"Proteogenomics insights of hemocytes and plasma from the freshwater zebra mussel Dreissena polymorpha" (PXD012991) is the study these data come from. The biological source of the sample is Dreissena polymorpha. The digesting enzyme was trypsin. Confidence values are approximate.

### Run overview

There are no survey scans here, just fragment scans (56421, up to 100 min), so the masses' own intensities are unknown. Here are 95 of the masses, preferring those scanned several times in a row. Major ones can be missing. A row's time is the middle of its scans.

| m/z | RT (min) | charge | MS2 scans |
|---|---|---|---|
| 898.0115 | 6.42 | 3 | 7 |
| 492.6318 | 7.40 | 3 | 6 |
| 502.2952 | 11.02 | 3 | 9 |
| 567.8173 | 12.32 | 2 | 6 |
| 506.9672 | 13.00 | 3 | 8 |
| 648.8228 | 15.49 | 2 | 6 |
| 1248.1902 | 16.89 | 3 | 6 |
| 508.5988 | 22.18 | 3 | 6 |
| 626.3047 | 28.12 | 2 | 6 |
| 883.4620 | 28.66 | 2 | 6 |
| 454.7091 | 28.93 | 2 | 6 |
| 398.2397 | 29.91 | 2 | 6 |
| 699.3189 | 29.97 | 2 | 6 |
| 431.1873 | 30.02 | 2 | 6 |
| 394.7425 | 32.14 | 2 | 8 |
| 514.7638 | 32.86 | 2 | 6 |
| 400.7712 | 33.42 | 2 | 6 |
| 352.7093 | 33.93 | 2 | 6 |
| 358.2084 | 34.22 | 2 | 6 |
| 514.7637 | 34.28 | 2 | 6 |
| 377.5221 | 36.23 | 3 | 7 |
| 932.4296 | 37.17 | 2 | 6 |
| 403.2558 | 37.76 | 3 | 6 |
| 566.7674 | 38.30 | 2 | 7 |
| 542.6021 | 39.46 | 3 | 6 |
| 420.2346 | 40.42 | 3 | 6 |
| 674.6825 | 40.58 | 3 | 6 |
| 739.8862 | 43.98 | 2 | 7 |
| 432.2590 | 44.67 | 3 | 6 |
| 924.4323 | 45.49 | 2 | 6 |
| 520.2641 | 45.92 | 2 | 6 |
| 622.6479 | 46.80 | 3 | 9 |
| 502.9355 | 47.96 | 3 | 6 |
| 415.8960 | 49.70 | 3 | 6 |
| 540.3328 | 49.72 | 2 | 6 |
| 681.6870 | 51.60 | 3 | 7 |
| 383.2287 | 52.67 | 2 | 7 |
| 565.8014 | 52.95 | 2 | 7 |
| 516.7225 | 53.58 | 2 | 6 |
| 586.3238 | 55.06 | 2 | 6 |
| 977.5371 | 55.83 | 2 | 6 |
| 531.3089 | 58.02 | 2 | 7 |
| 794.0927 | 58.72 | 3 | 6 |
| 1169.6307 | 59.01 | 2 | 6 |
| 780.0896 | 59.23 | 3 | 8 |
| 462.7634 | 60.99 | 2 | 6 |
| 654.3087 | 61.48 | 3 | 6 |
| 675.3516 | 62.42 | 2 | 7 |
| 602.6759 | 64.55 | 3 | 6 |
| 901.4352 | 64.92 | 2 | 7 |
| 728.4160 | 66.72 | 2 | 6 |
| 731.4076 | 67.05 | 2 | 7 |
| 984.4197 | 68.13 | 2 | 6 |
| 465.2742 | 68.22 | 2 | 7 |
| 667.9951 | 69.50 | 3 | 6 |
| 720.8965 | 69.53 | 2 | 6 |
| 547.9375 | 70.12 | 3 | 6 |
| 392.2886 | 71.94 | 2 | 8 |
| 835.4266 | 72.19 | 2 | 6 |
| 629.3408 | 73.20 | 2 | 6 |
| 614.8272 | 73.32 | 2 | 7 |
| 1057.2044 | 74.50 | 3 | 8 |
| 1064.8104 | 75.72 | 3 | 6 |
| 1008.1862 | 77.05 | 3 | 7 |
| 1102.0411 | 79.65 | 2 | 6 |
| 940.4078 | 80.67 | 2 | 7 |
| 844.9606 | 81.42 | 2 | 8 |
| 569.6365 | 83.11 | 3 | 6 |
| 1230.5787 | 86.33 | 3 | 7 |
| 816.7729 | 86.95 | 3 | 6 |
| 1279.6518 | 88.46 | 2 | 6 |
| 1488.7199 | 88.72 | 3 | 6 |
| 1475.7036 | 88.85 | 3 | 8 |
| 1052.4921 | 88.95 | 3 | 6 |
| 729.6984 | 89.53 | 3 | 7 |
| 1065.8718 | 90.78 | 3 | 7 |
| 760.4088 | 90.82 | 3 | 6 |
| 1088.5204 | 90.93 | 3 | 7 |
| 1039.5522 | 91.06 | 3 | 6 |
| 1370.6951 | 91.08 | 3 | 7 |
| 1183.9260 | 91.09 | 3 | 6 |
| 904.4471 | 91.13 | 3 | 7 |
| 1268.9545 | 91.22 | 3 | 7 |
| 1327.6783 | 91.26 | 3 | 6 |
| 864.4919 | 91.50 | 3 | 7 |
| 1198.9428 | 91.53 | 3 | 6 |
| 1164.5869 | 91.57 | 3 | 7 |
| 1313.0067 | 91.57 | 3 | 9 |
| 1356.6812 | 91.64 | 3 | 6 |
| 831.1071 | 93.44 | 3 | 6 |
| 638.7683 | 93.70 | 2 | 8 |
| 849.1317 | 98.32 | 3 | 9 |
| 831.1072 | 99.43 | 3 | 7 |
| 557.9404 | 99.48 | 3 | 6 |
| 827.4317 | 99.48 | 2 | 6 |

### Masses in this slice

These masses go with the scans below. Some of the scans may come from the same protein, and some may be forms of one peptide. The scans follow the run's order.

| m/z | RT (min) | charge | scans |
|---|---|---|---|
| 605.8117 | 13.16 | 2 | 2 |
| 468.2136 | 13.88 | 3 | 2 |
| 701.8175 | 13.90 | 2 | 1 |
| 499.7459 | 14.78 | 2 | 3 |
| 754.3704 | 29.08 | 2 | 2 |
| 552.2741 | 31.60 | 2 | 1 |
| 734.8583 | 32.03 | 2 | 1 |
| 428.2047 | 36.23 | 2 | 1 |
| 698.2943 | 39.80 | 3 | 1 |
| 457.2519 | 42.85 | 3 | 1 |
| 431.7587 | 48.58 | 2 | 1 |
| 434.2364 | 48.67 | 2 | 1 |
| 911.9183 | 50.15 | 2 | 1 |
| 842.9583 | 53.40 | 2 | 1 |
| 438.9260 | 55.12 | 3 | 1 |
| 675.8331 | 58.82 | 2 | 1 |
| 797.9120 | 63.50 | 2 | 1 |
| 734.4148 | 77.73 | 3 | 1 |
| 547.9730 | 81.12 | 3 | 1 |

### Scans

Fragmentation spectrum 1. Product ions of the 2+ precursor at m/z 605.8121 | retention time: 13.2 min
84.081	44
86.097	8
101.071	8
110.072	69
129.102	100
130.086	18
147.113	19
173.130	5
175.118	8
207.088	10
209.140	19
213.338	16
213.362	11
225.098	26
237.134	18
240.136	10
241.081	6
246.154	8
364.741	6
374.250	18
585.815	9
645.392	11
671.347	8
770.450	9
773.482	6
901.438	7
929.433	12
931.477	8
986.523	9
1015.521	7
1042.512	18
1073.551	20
Shortlist:
1. HSTDLPADARK (very high, 99%)
Marked peaks: {"y1-H2O": 129.102, "immonium H": 110.072, "immonium K-NH3": 84.081, "b2": 225.098, "y10": 1073.551, "y1": 147.113, "y1-NH3": 130.086, "y3": 374.250, "b2-H2O": 207.088, "y7": 770.450, "y9": 986.523, "immonium L/I": 86.097}

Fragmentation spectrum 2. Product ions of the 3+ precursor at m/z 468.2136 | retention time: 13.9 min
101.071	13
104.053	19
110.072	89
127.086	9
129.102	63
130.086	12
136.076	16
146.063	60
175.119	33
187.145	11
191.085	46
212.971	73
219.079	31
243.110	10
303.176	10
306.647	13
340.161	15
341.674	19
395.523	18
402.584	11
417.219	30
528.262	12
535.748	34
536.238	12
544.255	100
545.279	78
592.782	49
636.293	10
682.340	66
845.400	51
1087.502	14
Shortlist:
1. MSPGGQYHQNQR (very high, 99%)
Marked peaks: {"y9^2+": 544.255, "immonium H": 110.072, "y4": 545.279, "y5": 682.340, "y6": 845.400, "y10^2+": 592.782, "a2": 191.085, "y9-NH3^2+": 535.748, "y1": 175.119, "b2": 219.079, "y3": 417.219, "immonium M": 104.053, "y5^2+": 341.674, "y10^3+": 395.523, "immonium Y": 136.076, "int PGGQ": 340.161, "y9": 1087.502, "immonium Q": 101.071, "y11^2+": 636.293, "int QN": 243.110, "y2": 303.176}

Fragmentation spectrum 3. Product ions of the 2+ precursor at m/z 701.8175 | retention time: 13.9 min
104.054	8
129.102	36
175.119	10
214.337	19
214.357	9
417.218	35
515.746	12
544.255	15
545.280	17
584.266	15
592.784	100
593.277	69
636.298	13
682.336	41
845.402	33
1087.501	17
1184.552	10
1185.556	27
Same neutral mass as scan 2, in a different charge state and at about the same time. The peaks in common include scan 2's y3, y4, y5, y6, y9, y9^2+, y10^2+ and y11^2+.
Shortlist:
1. MSPGGQYHQNQR (very high, 99%)
Marked peaks: {"y10^2+": 592.784, "y5": 682.336, "y3": 417.218, "y6": 845.402, "y9": 1087.501, "y4": 545.280, "y10-NH3^2+": 584.266, "y9^2+": 544.255, "y11^2+": 636.298, "y8^2+": 515.746, "y10": 1184.552, "y1": 175.119, "immonium M": 104.054}

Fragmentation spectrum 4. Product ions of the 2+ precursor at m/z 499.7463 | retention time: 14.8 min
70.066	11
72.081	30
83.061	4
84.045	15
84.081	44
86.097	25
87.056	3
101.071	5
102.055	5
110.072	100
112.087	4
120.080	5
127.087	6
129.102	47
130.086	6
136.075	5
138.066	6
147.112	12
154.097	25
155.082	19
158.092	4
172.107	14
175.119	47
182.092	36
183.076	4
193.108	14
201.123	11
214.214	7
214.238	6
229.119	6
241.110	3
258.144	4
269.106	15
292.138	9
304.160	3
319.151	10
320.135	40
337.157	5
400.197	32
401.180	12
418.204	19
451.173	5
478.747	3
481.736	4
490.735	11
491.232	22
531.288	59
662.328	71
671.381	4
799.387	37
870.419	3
Shortlist:
1. QAHMLNER (very high, 99%)
Marked peaks: {"immonium H": 110.072, "y5": 662.328, "y4": 531.288, "y1": 175.119, "b3-NH3": 320.135, "y6": 799.387, "b2-H2O": 182.092, "y6^2+": 400.197, "immonium L/I": 86.097, "precursor-NH3^2+": 491.232, "y3": 418.204, "immonium E-H2O": 84.045, "int HM": 269.106, "a2": 172.107, "y3-NH3": 401.180, "precursor-H2O^2+": 490.735, "b3-H2O": 319.151, "immonium E": 102.055, "a1": 101.071, "b4-NH3": 451.173, "b3": 337.157, "immonium R-NH3": 112.087, "b2-NH3": 183.076, "y1-NH3": 158.092, "y7": 870.419, "y2": 304.160, "int HM-CO": 241.110, "immonium N": 87.056}

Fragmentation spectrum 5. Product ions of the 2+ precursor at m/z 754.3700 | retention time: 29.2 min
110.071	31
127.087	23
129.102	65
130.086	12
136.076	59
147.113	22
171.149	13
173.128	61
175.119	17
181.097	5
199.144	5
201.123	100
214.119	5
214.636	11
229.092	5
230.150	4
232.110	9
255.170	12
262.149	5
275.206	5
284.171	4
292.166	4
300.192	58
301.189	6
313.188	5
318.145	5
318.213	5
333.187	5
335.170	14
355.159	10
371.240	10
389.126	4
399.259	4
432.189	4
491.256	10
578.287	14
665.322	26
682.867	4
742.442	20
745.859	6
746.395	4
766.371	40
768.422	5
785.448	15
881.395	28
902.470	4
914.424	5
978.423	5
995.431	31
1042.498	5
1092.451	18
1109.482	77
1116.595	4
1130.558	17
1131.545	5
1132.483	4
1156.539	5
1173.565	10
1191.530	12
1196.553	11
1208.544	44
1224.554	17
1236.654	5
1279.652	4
Shortlist:
1. SLVVNNDTSSSAASR (very high, 99%)
Marked peaks: {"b2": 201.123, "y11": 1109.482, "a2": 173.128, "b3": 300.192, "y12": 1208.544, "y8": 766.371, "y10": 995.431, "y9": 881.395, "y7": 665.322, "y11-NH3": 1092.451, "y1": 175.119, "y6": 578.287, "int VV-CO": 171.149, "y12-NH3": 1191.530, "y5": 491.256, "precursor-NH3^2+": 745.859, "y3": 333.187, "int NN": 229.092, "int VN": 214.119, "int VV": 199.144, "int VVN": 313.188, "y2": 262.149, "b4": 399.259}

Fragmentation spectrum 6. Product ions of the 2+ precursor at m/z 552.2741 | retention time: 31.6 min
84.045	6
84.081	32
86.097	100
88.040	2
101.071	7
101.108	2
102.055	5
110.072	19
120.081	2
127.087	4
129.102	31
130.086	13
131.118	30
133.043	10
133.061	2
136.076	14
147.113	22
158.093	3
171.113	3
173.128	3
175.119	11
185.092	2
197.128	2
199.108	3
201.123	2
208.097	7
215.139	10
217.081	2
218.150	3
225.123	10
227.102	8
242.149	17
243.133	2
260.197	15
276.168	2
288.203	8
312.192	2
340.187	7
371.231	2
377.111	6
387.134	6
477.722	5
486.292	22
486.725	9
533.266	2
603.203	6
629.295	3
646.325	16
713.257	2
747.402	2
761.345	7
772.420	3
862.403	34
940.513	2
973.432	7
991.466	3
Shortlist:
1. LQTDC[Carbamidomethyl]PEIK (very high, 99%)
Marked peaks: {"immonium L/I": 86.097, "y7": 862.403, "immonium K-NH3": 84.081, "y1-H2O": 129.102, "y1": 147.113, "y4": 486.292, "b2": 242.149, "y5": 646.325, "y2": 260.197, "y1-NH3": 130.086, "b2-NH3": 225.123, "int EI-CO": 215.139, "immonium C(cam)": 133.043, "y8-H2O^2+": 486.725, "int PE": 227.102, "y8-NH3": 973.432, "int PEI": 340.187, "immonium Q": 101.071, "y6": 761.345, "immonium E-H2O": 84.045, "int TDC[Carbamidomethyl]": 377.111, "int C[Carbamidomethyl]PE": 387.134, "immonium E": 102.055, "int PE-CO": 199.108, "y5-NH3": 629.295, "int EI": 243.133, "y3-H2O": 371.231, "immonium K": 101.108, "int TD": 217.081, "immonium D": 88.040}

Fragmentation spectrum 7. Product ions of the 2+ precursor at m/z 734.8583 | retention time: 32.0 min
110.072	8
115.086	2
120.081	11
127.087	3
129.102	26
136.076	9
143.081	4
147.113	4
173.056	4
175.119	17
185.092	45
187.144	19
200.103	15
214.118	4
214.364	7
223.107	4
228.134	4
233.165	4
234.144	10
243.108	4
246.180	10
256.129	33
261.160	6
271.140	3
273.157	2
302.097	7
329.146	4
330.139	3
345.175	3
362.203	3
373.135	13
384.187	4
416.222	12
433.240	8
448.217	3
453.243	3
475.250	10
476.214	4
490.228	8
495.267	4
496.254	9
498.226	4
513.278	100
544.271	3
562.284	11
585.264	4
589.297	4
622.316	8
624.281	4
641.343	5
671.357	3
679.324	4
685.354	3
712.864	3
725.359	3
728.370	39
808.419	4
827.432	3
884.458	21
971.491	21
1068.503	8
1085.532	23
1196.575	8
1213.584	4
Shortlist:
1. [Acetyl]-AAAQNSGVSQPPGSR (very high, 99%)
Marked peaks: {"y5": 513.278, "b2": 185.092, "y7": 728.370, "b3": 256.129, "y11": 1085.532, "y9": 884.458, "y10": 971.491, "y1": 175.119, "int AQ": 200.103, "y4": 416.222, "y5-NH3": 496.254, "y12-NH3": 1196.575, "y11-NH3": 1068.503, "y6": 641.343, "b5": 498.226, "int QN": 243.108, "b4": 384.187, "a3": 228.134, "b6": 585.264, "y5-H2O": 495.267, "int AA": 143.081, "b7-H2O": 624.281, "y12": 1213.584, "int AAQ": 271.140, "y8": 827.432, "int QNS": 330.139, "int AA-CO": 115.086}

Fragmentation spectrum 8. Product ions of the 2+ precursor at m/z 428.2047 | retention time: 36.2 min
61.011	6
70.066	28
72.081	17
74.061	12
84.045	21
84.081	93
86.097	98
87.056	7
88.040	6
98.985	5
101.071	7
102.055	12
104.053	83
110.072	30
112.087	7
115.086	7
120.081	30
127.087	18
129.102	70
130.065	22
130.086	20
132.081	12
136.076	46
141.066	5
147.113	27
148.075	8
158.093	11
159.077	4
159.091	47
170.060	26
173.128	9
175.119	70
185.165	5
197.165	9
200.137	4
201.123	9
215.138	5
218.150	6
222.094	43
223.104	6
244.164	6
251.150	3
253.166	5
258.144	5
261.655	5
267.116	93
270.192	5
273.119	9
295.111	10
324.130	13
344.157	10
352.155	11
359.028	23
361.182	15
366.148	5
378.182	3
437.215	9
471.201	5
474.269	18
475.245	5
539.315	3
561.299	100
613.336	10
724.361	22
Shortlist:
1. MYSLADR (very high, 99%)
Marked peaks: {"y5": 561.299, "immonium L/I": 86.097, "a2": 267.116, "immonium M": 104.053, "y1": 175.119, "immonium Y": 136.076, "y6": 724.361, "y4": 474.269, "y3": 361.182, "y1-NH3": 158.093, "y3-NH3": 344.157, "b2": 295.111, "int SL": 201.123, "y2-NH3": 273.119, "int SL-CO": 173.128, "immonium R-NH3": 112.087, "immonium D": 88.040}

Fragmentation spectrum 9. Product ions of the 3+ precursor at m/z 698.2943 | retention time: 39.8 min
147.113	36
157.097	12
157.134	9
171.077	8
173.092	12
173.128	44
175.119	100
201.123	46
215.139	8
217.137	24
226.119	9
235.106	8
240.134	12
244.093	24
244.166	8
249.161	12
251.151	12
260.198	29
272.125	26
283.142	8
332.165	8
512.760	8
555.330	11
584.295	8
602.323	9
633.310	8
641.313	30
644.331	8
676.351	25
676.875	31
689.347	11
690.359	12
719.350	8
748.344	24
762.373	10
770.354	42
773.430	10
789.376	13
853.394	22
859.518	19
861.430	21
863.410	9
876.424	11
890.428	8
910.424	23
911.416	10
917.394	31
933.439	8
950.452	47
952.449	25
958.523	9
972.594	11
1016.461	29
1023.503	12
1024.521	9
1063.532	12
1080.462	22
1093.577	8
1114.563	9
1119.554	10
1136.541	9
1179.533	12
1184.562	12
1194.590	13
Shortlist:
1. VGDFNESTYYM[Oxidation]EGNTGHR (high, 90%)
Marked peaks: {"y1": 175.119, "y7": 770.354, "y8": 917.394, "y6": 641.313, "y9-CH4SO": 1016.461, "b3": 272.125, "y8-CH4SO": 853.394, "y9": 1080.462, "b2": 157.097, "y5": 584.295}

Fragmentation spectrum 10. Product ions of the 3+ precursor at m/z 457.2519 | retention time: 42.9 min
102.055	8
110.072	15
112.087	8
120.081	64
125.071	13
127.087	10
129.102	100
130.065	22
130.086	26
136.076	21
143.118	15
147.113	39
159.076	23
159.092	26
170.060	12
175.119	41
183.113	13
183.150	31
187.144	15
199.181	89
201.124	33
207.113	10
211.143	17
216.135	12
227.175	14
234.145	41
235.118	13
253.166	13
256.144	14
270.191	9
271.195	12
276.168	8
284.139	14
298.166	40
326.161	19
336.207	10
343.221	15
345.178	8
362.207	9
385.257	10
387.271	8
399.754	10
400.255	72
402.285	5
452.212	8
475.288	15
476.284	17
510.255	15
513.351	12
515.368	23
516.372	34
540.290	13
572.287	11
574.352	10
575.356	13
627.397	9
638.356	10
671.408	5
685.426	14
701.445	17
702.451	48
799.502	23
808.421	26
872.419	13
Shortlist:
1. LITGLSM[Oxidation]KFESK (very high, 99%)
Marked peaks: {"y1-H2O": 129.102, "a2": 199.181, "immonium F": 120.081, "y2": 234.145, "y1": 147.113, "y7-CH4SO": 808.421, "y1-NH3": 130.086, "y4": 510.255, "b2": 227.175, "y10-CH4SO^2+": 540.290, "y7": 872.419, "y2-H2O": 216.135, "y10^2+": 572.287, "y5": 638.356, "immonium E": 102.055, "y3-H2O": 345.178}

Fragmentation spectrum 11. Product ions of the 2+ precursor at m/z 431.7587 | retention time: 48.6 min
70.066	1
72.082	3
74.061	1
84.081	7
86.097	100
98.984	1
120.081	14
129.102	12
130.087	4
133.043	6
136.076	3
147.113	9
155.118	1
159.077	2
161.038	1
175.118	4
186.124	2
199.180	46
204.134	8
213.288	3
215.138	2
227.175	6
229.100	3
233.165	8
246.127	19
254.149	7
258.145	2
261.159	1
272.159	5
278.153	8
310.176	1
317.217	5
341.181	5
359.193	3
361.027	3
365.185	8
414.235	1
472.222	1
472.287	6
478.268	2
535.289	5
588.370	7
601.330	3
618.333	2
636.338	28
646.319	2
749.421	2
Relative to scan 10, the neutral mass is about 507.23 Da lighter. The peaks in common include scan 10's b2 and y1. Shifted by that mass: that scan's y7 to 365.185 (y3 here).
Shortlist:
1. LITGLSMK (very high, 99%)
Marked peaks: {"immonium L/I": 86.097, "a2": 199.180, "y6": 636.338, "y1-H2O": 129.102, "y1": 147.113, "y3": 365.185, "y2": 278.153, "immonium K-NH3": 84.081, "int ITG-H2O": 254.149, "b2": 227.175, "y5": 535.289, "int ITG": 272.159, "y1-NH3": 130.087, "int TGLS": 359.193, "y7": 749.421, "y6-H2O": 618.333, "y4": 478.268, "int GLS": 258.145, "int IT": 215.138, "int TG": 159.077, "immonium T": 74.061}

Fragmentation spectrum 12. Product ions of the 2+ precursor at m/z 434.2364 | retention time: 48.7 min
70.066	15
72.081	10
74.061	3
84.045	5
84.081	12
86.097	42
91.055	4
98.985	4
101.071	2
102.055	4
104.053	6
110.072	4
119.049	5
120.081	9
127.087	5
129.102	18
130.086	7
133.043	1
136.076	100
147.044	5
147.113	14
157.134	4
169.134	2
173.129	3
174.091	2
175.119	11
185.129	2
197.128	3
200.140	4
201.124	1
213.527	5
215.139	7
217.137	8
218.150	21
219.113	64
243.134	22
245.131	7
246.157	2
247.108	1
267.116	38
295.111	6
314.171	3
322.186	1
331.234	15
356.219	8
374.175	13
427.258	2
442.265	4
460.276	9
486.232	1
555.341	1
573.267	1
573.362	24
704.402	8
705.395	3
Shortlist:
1. YMIEIAK (very high, 99%)
Marked peaks: {"immonium Y": 136.076, "immonium L/I": 86.097, "a2": 267.116, "y5": 573.362, "int IE": 243.134, "y2": 218.150, "y1-H2O": 129.102, "y3": 331.234, "y1": 147.113, "int MIE": 374.175, "immonium K-NH3": 84.081, "y4": 460.276, "y6": 704.402, "int IEI": 356.219, "int MI-CO": 217.137, "int MI": 245.131, "y1-NH3": 130.086, "int IE-CO": 215.139, "immonium M": 104.053, "b2": 295.111, "immonium E-H2O": 84.045, "y2-H2O": 200.140, "immonium E": 102.055, "int IA-CO": 157.134, "y4-H2O": 442.265, "int EIA": 314.171, "int IEIA": 427.258, "int IA": 185.129, "y2-NH3": 201.124}

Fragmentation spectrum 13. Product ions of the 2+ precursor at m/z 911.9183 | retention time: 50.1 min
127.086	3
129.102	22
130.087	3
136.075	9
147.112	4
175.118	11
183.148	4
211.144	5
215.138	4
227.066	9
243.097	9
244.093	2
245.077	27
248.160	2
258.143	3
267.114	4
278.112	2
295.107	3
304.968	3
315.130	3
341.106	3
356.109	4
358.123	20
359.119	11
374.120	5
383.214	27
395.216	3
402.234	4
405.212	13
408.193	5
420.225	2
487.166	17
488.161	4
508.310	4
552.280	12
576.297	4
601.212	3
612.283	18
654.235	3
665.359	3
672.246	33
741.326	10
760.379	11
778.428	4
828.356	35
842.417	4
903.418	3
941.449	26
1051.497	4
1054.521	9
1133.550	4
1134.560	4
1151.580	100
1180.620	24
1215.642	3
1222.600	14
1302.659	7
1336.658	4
Shortlist:
1. [Acetyl]-AEDENAPLLSEGGDHAR (very high, 99%)
Marked peaks: {"y11": 1151.580, "y8": 828.356, "b6": 672.246, "y3": 383.214, "int ED": 245.077, "y9": 941.449, "b3": 358.123, "y6": 612.283, "b4": 487.166, "y1": 175.118, "int DEN": 359.119, "y7": 741.326, "y10": 1054.521, "int ED-H2O": 227.066, "b2": 243.097, "int EDE": 374.120, "int PL": 211.144, "y13": 1336.658, "y11^2+": 576.297, "int EDE-H2O": 356.109, "y11-NH3": 1134.560, "int PL-CO": 183.148, "int EDEN": 488.161, "int DEN-H2O": 341.106, "b5": 601.212, "b6-H2O": 654.235, "int ENA": 315.130, "int EN": 244.093}

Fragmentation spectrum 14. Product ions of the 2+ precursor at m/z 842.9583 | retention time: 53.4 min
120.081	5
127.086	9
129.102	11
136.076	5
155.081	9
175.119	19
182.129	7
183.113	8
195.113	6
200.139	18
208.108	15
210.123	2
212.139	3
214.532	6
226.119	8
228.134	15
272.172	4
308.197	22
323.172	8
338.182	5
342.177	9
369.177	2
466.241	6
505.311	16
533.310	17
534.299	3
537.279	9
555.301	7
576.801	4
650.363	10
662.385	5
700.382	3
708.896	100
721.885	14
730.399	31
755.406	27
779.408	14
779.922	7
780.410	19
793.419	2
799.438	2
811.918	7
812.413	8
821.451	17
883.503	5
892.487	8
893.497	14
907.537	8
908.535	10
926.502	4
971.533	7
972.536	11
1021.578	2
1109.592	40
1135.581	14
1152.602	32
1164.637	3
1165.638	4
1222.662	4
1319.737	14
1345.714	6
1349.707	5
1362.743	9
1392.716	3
Shortlist:
1. GPAPPLPEK[Carbamyl]PPSVAER (very low, 30%)
Marked peaks: {"y10": 1152.602, "y13^2+": 730.399, "y7": 755.406, "int PPL": 308.197, "y1": 175.119, "b6": 533.310, "a6": 505.311, "b3-H2O": 208.108, "y13-NH3^2+": 721.885, "y10-NH3": 1135.581, "b2": 155.081, "y12": 1362.743, "a2": 127.086, "b3": 226.119, "b4": 323.172, "y12-NH3": 1345.714, "y10^2+": 576.801, "y8": 926.502}

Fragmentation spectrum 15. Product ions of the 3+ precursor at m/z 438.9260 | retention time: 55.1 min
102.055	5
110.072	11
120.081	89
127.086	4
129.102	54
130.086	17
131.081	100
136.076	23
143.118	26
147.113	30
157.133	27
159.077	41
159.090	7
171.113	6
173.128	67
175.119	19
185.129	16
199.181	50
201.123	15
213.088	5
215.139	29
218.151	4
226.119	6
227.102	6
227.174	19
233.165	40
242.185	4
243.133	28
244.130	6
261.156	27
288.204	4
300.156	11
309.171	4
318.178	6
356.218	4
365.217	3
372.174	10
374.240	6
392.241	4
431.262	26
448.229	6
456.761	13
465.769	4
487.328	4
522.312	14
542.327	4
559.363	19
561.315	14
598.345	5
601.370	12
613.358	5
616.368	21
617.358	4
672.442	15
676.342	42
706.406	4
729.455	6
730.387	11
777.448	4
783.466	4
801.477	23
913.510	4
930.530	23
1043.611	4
Shortlist:
1. SALLEEIKLGNK (very high, 99%)
Marked peaks: {"y2^2+": 131.081, "y1-H2O": 129.102, "b2": 159.077, "y1": 147.113, "y2": 261.156, "y4": 431.262, "y8": 930.530, "y7": 801.477, "y5": 559.363, "y1-NH3": 130.086, "y6": 672.442, "y9^2+": 522.312, "y8-H2O^2+": 456.761, "int LEE": 372.174, "y3": 318.178, "y2-NH3": 244.130, "immonium E": 102.055, "y8^2+": 465.769, "y7-H2O": 783.466, "y9": 1043.611, "y5-NH3": 542.327, "int LLE": 356.218, "y7-H2O^2+": 392.241}

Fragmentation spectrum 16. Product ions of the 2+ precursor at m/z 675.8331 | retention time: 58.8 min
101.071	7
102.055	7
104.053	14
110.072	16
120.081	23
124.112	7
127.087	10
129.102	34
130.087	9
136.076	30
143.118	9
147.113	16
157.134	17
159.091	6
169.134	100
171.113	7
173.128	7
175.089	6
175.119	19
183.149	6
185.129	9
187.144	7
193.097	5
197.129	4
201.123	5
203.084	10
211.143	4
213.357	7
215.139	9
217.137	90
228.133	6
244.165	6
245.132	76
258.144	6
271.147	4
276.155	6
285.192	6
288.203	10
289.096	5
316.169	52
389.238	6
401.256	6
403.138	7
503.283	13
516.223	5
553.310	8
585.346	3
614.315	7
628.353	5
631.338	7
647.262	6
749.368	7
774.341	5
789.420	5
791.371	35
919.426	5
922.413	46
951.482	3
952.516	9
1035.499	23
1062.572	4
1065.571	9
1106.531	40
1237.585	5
Shortlist:
1. LMALMC[Carbamidomethyl]QNLEK (very high, 99%)
Marked peaks: {"a2": 217.137, "b2": 245.132, "b3": 316.169, "y7": 922.413, "y9": 1106.531, "y6": 791.371, "y1-H2O": 129.102, "y8": 1035.499, "int AL-CO": 157.134, "y1": 147.113, "immonium M": 104.053, "y4": 503.283, "int MA": 203.084, "int AL": 185.129, "y1-NH3": 130.087, "immonium Q": 101.071, "int C[Carbamidomethyl]QN": 403.138, "y5-NH3": 614.315, "y5": 631.338, "immonium E": 102.055, "int MA-CO": 175.089, "y2": 276.155, "int NL": 228.133, "y3": 389.238, "y2-H2O": 258.144, "int C[Carbamidomethyl]Q": 289.096, "y6-NH3": 774.341, "int C[Carbamidomethyl]QNL": 516.223, "y10": 1237.585}

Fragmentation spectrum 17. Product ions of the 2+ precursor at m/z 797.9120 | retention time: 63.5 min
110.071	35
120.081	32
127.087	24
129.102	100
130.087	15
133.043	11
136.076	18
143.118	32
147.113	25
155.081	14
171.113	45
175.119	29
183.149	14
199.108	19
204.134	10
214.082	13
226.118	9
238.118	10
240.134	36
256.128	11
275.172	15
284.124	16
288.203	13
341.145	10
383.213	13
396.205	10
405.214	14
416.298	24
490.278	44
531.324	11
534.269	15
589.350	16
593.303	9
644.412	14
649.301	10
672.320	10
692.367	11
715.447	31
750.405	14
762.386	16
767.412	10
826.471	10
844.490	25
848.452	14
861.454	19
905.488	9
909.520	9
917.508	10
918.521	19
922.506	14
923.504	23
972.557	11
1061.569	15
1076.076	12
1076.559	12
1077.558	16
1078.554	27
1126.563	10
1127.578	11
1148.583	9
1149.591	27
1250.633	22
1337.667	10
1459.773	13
Shortlist:
1. EKFESLVLDC[Propionamide]VGGK (moderate, 70%)
Marked peaks: {"y1-H2O": 129.102, "b2-H2O": 240.134, "immonium F": 120.081, "y1": 147.113, "y8": 861.454, "y7": 762.386, "y5": 534.269, "b9": 1061.569, "y1-NH3": 130.087, "b3": 405.214, "y6": 649.301, "y2": 204.134, "y12": 1337.667}

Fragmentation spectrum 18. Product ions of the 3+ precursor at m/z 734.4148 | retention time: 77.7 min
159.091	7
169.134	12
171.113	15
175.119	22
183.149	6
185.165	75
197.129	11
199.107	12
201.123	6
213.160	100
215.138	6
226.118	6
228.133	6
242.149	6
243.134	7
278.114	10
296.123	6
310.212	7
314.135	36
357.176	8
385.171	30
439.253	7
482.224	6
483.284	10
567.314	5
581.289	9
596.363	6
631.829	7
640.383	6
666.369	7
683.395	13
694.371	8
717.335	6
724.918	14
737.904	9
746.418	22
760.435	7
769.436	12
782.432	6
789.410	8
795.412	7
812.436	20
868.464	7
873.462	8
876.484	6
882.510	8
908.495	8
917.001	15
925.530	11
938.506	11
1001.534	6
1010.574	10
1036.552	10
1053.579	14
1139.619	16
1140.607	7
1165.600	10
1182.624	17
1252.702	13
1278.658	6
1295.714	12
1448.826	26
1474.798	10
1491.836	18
Shortlist:
1. IVIPTDAPVLEQIESLHK[Carbamyl]R (high, 90%)
Marked peaks: {"b2": 213.160, "a2": 185.165, "int PTD": 314.135, "int PTDA": 385.171, "y1": 175.119, "y12^2+": 746.418, "y6": 812.436, "y12": 1491.836, "y9": 1182.624, "int PT-CO": 171.113, "y8": 1053.579, "y5": 683.395, "int PT": 199.107, "y10": 1295.714, "int PV-CO": 169.134, "int PV": 197.129, "y16^2+": 938.506, "y7": 925.530, "y12-NH3": 1474.798, "y3": 483.284, "y9-NH3": 1165.600, "y8-NH3": 1036.552, "y12-NH3^2+": 737.904, "y7-NH3": 908.495, "y5-NH3": 666.369, "int LE": 243.134, "int PVLE": 439.253, "y6-NH3": 795.412, "int VIP": 310.212, "int PTD-H2O": 296.123, "int PTDAP": 482.224, "int QI": 242.149, "int SL": 201.123, "y4": 596.363, "int LE-CO": 215.138, "int PVLEQ": 567.314}

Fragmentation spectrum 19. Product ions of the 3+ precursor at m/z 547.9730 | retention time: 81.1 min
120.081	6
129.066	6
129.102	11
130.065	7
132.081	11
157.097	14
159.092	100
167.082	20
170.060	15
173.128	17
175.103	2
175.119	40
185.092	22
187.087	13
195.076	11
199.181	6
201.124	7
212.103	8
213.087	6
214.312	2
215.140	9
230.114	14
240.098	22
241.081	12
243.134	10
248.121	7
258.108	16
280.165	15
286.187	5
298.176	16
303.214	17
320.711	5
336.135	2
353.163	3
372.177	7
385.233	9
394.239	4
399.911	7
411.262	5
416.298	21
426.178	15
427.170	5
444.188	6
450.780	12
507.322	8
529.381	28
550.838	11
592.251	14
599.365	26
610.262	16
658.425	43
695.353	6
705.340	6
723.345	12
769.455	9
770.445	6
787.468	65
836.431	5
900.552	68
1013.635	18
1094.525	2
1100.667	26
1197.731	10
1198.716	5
Shortlist:
1. GTM[Oxidation]HVLSEEILKIR (very low, 25%)
2. GTM[Oxidation]HVSLEEILKIR (very low, 5%)
Two adjacent residues could be the other way round.
Marked peaks under the best match: {"y7": 900.552, "y1": 175.119, "y4": 529.381, "y9": 1100.667, "y3": 416.298, "y7^2+": 450.780, "y9^2+": 550.838, "int EEI": 372.177, "b4-H2O^2+": 213.087}

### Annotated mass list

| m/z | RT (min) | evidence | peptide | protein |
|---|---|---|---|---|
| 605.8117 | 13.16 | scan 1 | HSTDLPADARK | Wiskott-Aldrich syndrome protein family member (A0A9D4HNB3) |
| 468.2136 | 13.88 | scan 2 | MSPGGQYHQNQR | Wiskott-Aldrich syndrome protein family member (A0A9D4HNB3) |
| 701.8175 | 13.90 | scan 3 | MSPGGQYHQNQR | Wiskott-Aldrich syndrome protein family member (A0A9D4HNB3) |
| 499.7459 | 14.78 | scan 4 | QAHMLNER | G-protein coupled receptors family 1 profile domain-containing protein (A0A9D4EXQ2) |
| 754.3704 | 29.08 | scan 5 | SLVVNNDTSSSAASR | G-protein coupled receptors family 1 profile domain-containing protein (A0A9D4EXQ2) |
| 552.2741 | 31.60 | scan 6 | LQTDC[Carbamidomethyl]PEIK | IST1 homolog (A0A9D4HLY6) |
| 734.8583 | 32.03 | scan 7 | [Acetyl]-AAAQNSGVSQPPGSR | Uncharacterized protein (A0A9D4CFM2) |
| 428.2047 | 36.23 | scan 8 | MYSLADR | Dipeptidyl peptidase 3 (A0A9D4QVA4) |
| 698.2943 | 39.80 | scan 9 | VGDFNESTYYM[Oxidation]EGNTGHR | Beta-ureidopropionase (A0A9D4RQZ1) |
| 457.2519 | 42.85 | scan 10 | LITGLSM[Oxidation]KFESK | Uncharacterized protein (A0A9D4REP6) |
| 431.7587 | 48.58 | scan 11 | LITGLSMK | Uncharacterized protein (A0A9D4REP6) |
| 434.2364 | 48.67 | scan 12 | YMIEIAK | IST1 homolog (A0A9D4HLY6) |
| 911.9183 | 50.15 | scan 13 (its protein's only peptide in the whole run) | [Acetyl]-AEDENAPLLSEGGDHAR | DENN domain-containing protein 11 (A0A9D4E7F2) (rests on one peptide) |
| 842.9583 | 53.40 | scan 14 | GPAPPLPEK[Carbamyl]PPSVAER (only a guess) | Uncharacterized protein (A0A9D4CFM2), if the peptide is right |
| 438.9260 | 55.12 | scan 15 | SALLEEIKLGNK | Wiskott-Aldrich syndrome protein family member (A0A9D4HNB3) |
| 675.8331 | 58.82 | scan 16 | LMALMC[Carbamidomethyl]QNLEK | Dipeptidyl peptidase 3 (A0A9D4QVA4) |
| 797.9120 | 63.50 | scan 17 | EKFESLVLDC[Propionamide]VGGK (uncertain) | Dipeptidyl peptidase 3 (A0A9D4QVA4), if the peptide is right |
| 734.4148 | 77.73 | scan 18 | IVIPTDAPVLEQIESLHK[Carbamyl]R | Beta-ureidopropionase (A0A9D4RQZ1) |
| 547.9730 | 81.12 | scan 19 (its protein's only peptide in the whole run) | GTM[Oxidation]HVLSEEILKIR (only a guess) | Conserved oligomeric Golgi complex subunit 7 (A0A9D4BGB2), if the peptide is right (rests on one peptide) |

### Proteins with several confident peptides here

- Scans 1, 2, 3 and 15: 3 peptides of Wiskott-Aldrich syndrome protein family member (DPMN_050697, A0A9D4HNB3). These scans cover residues 239-249, 430-441 and 503-514 of its 611 residues.
- Scans 4 and 5: 2 peptides of G-protein coupled receptors family 1 profile domain-containing protein (DPMN_166289, A0A9D4EXQ2). These scans cover residues 181-188 and 355-369 of its 472 residues.
- Scans 6 and 12: 2 peptides of IST1 homolog (DPMN_050115, A0A9D4HLY6). These scans cover residues 110-118 and 165-171 of its 361 residues.
- Scans 8 and 16: 2 peptides of Dipeptidyl peptidase 3 (DPMN_086530, A0A9D4QVA4). These scans cover residues 173-179 and 280-290 of its 459 residues. Scan 17 may belong here too.
- Scans 9 and 18: 2 peptides of Beta-ureidopropionase (DPMN_001585, A0A9D4RQZ1). These scans cover residues 80-98 and 201-218 of its 384 residues.
- Scans 10 and 11: 2 peptides of Uncharacterized protein (DPMN_026822, A0A9D4REP6). These scans cover residues 9-20 of its 83 residues.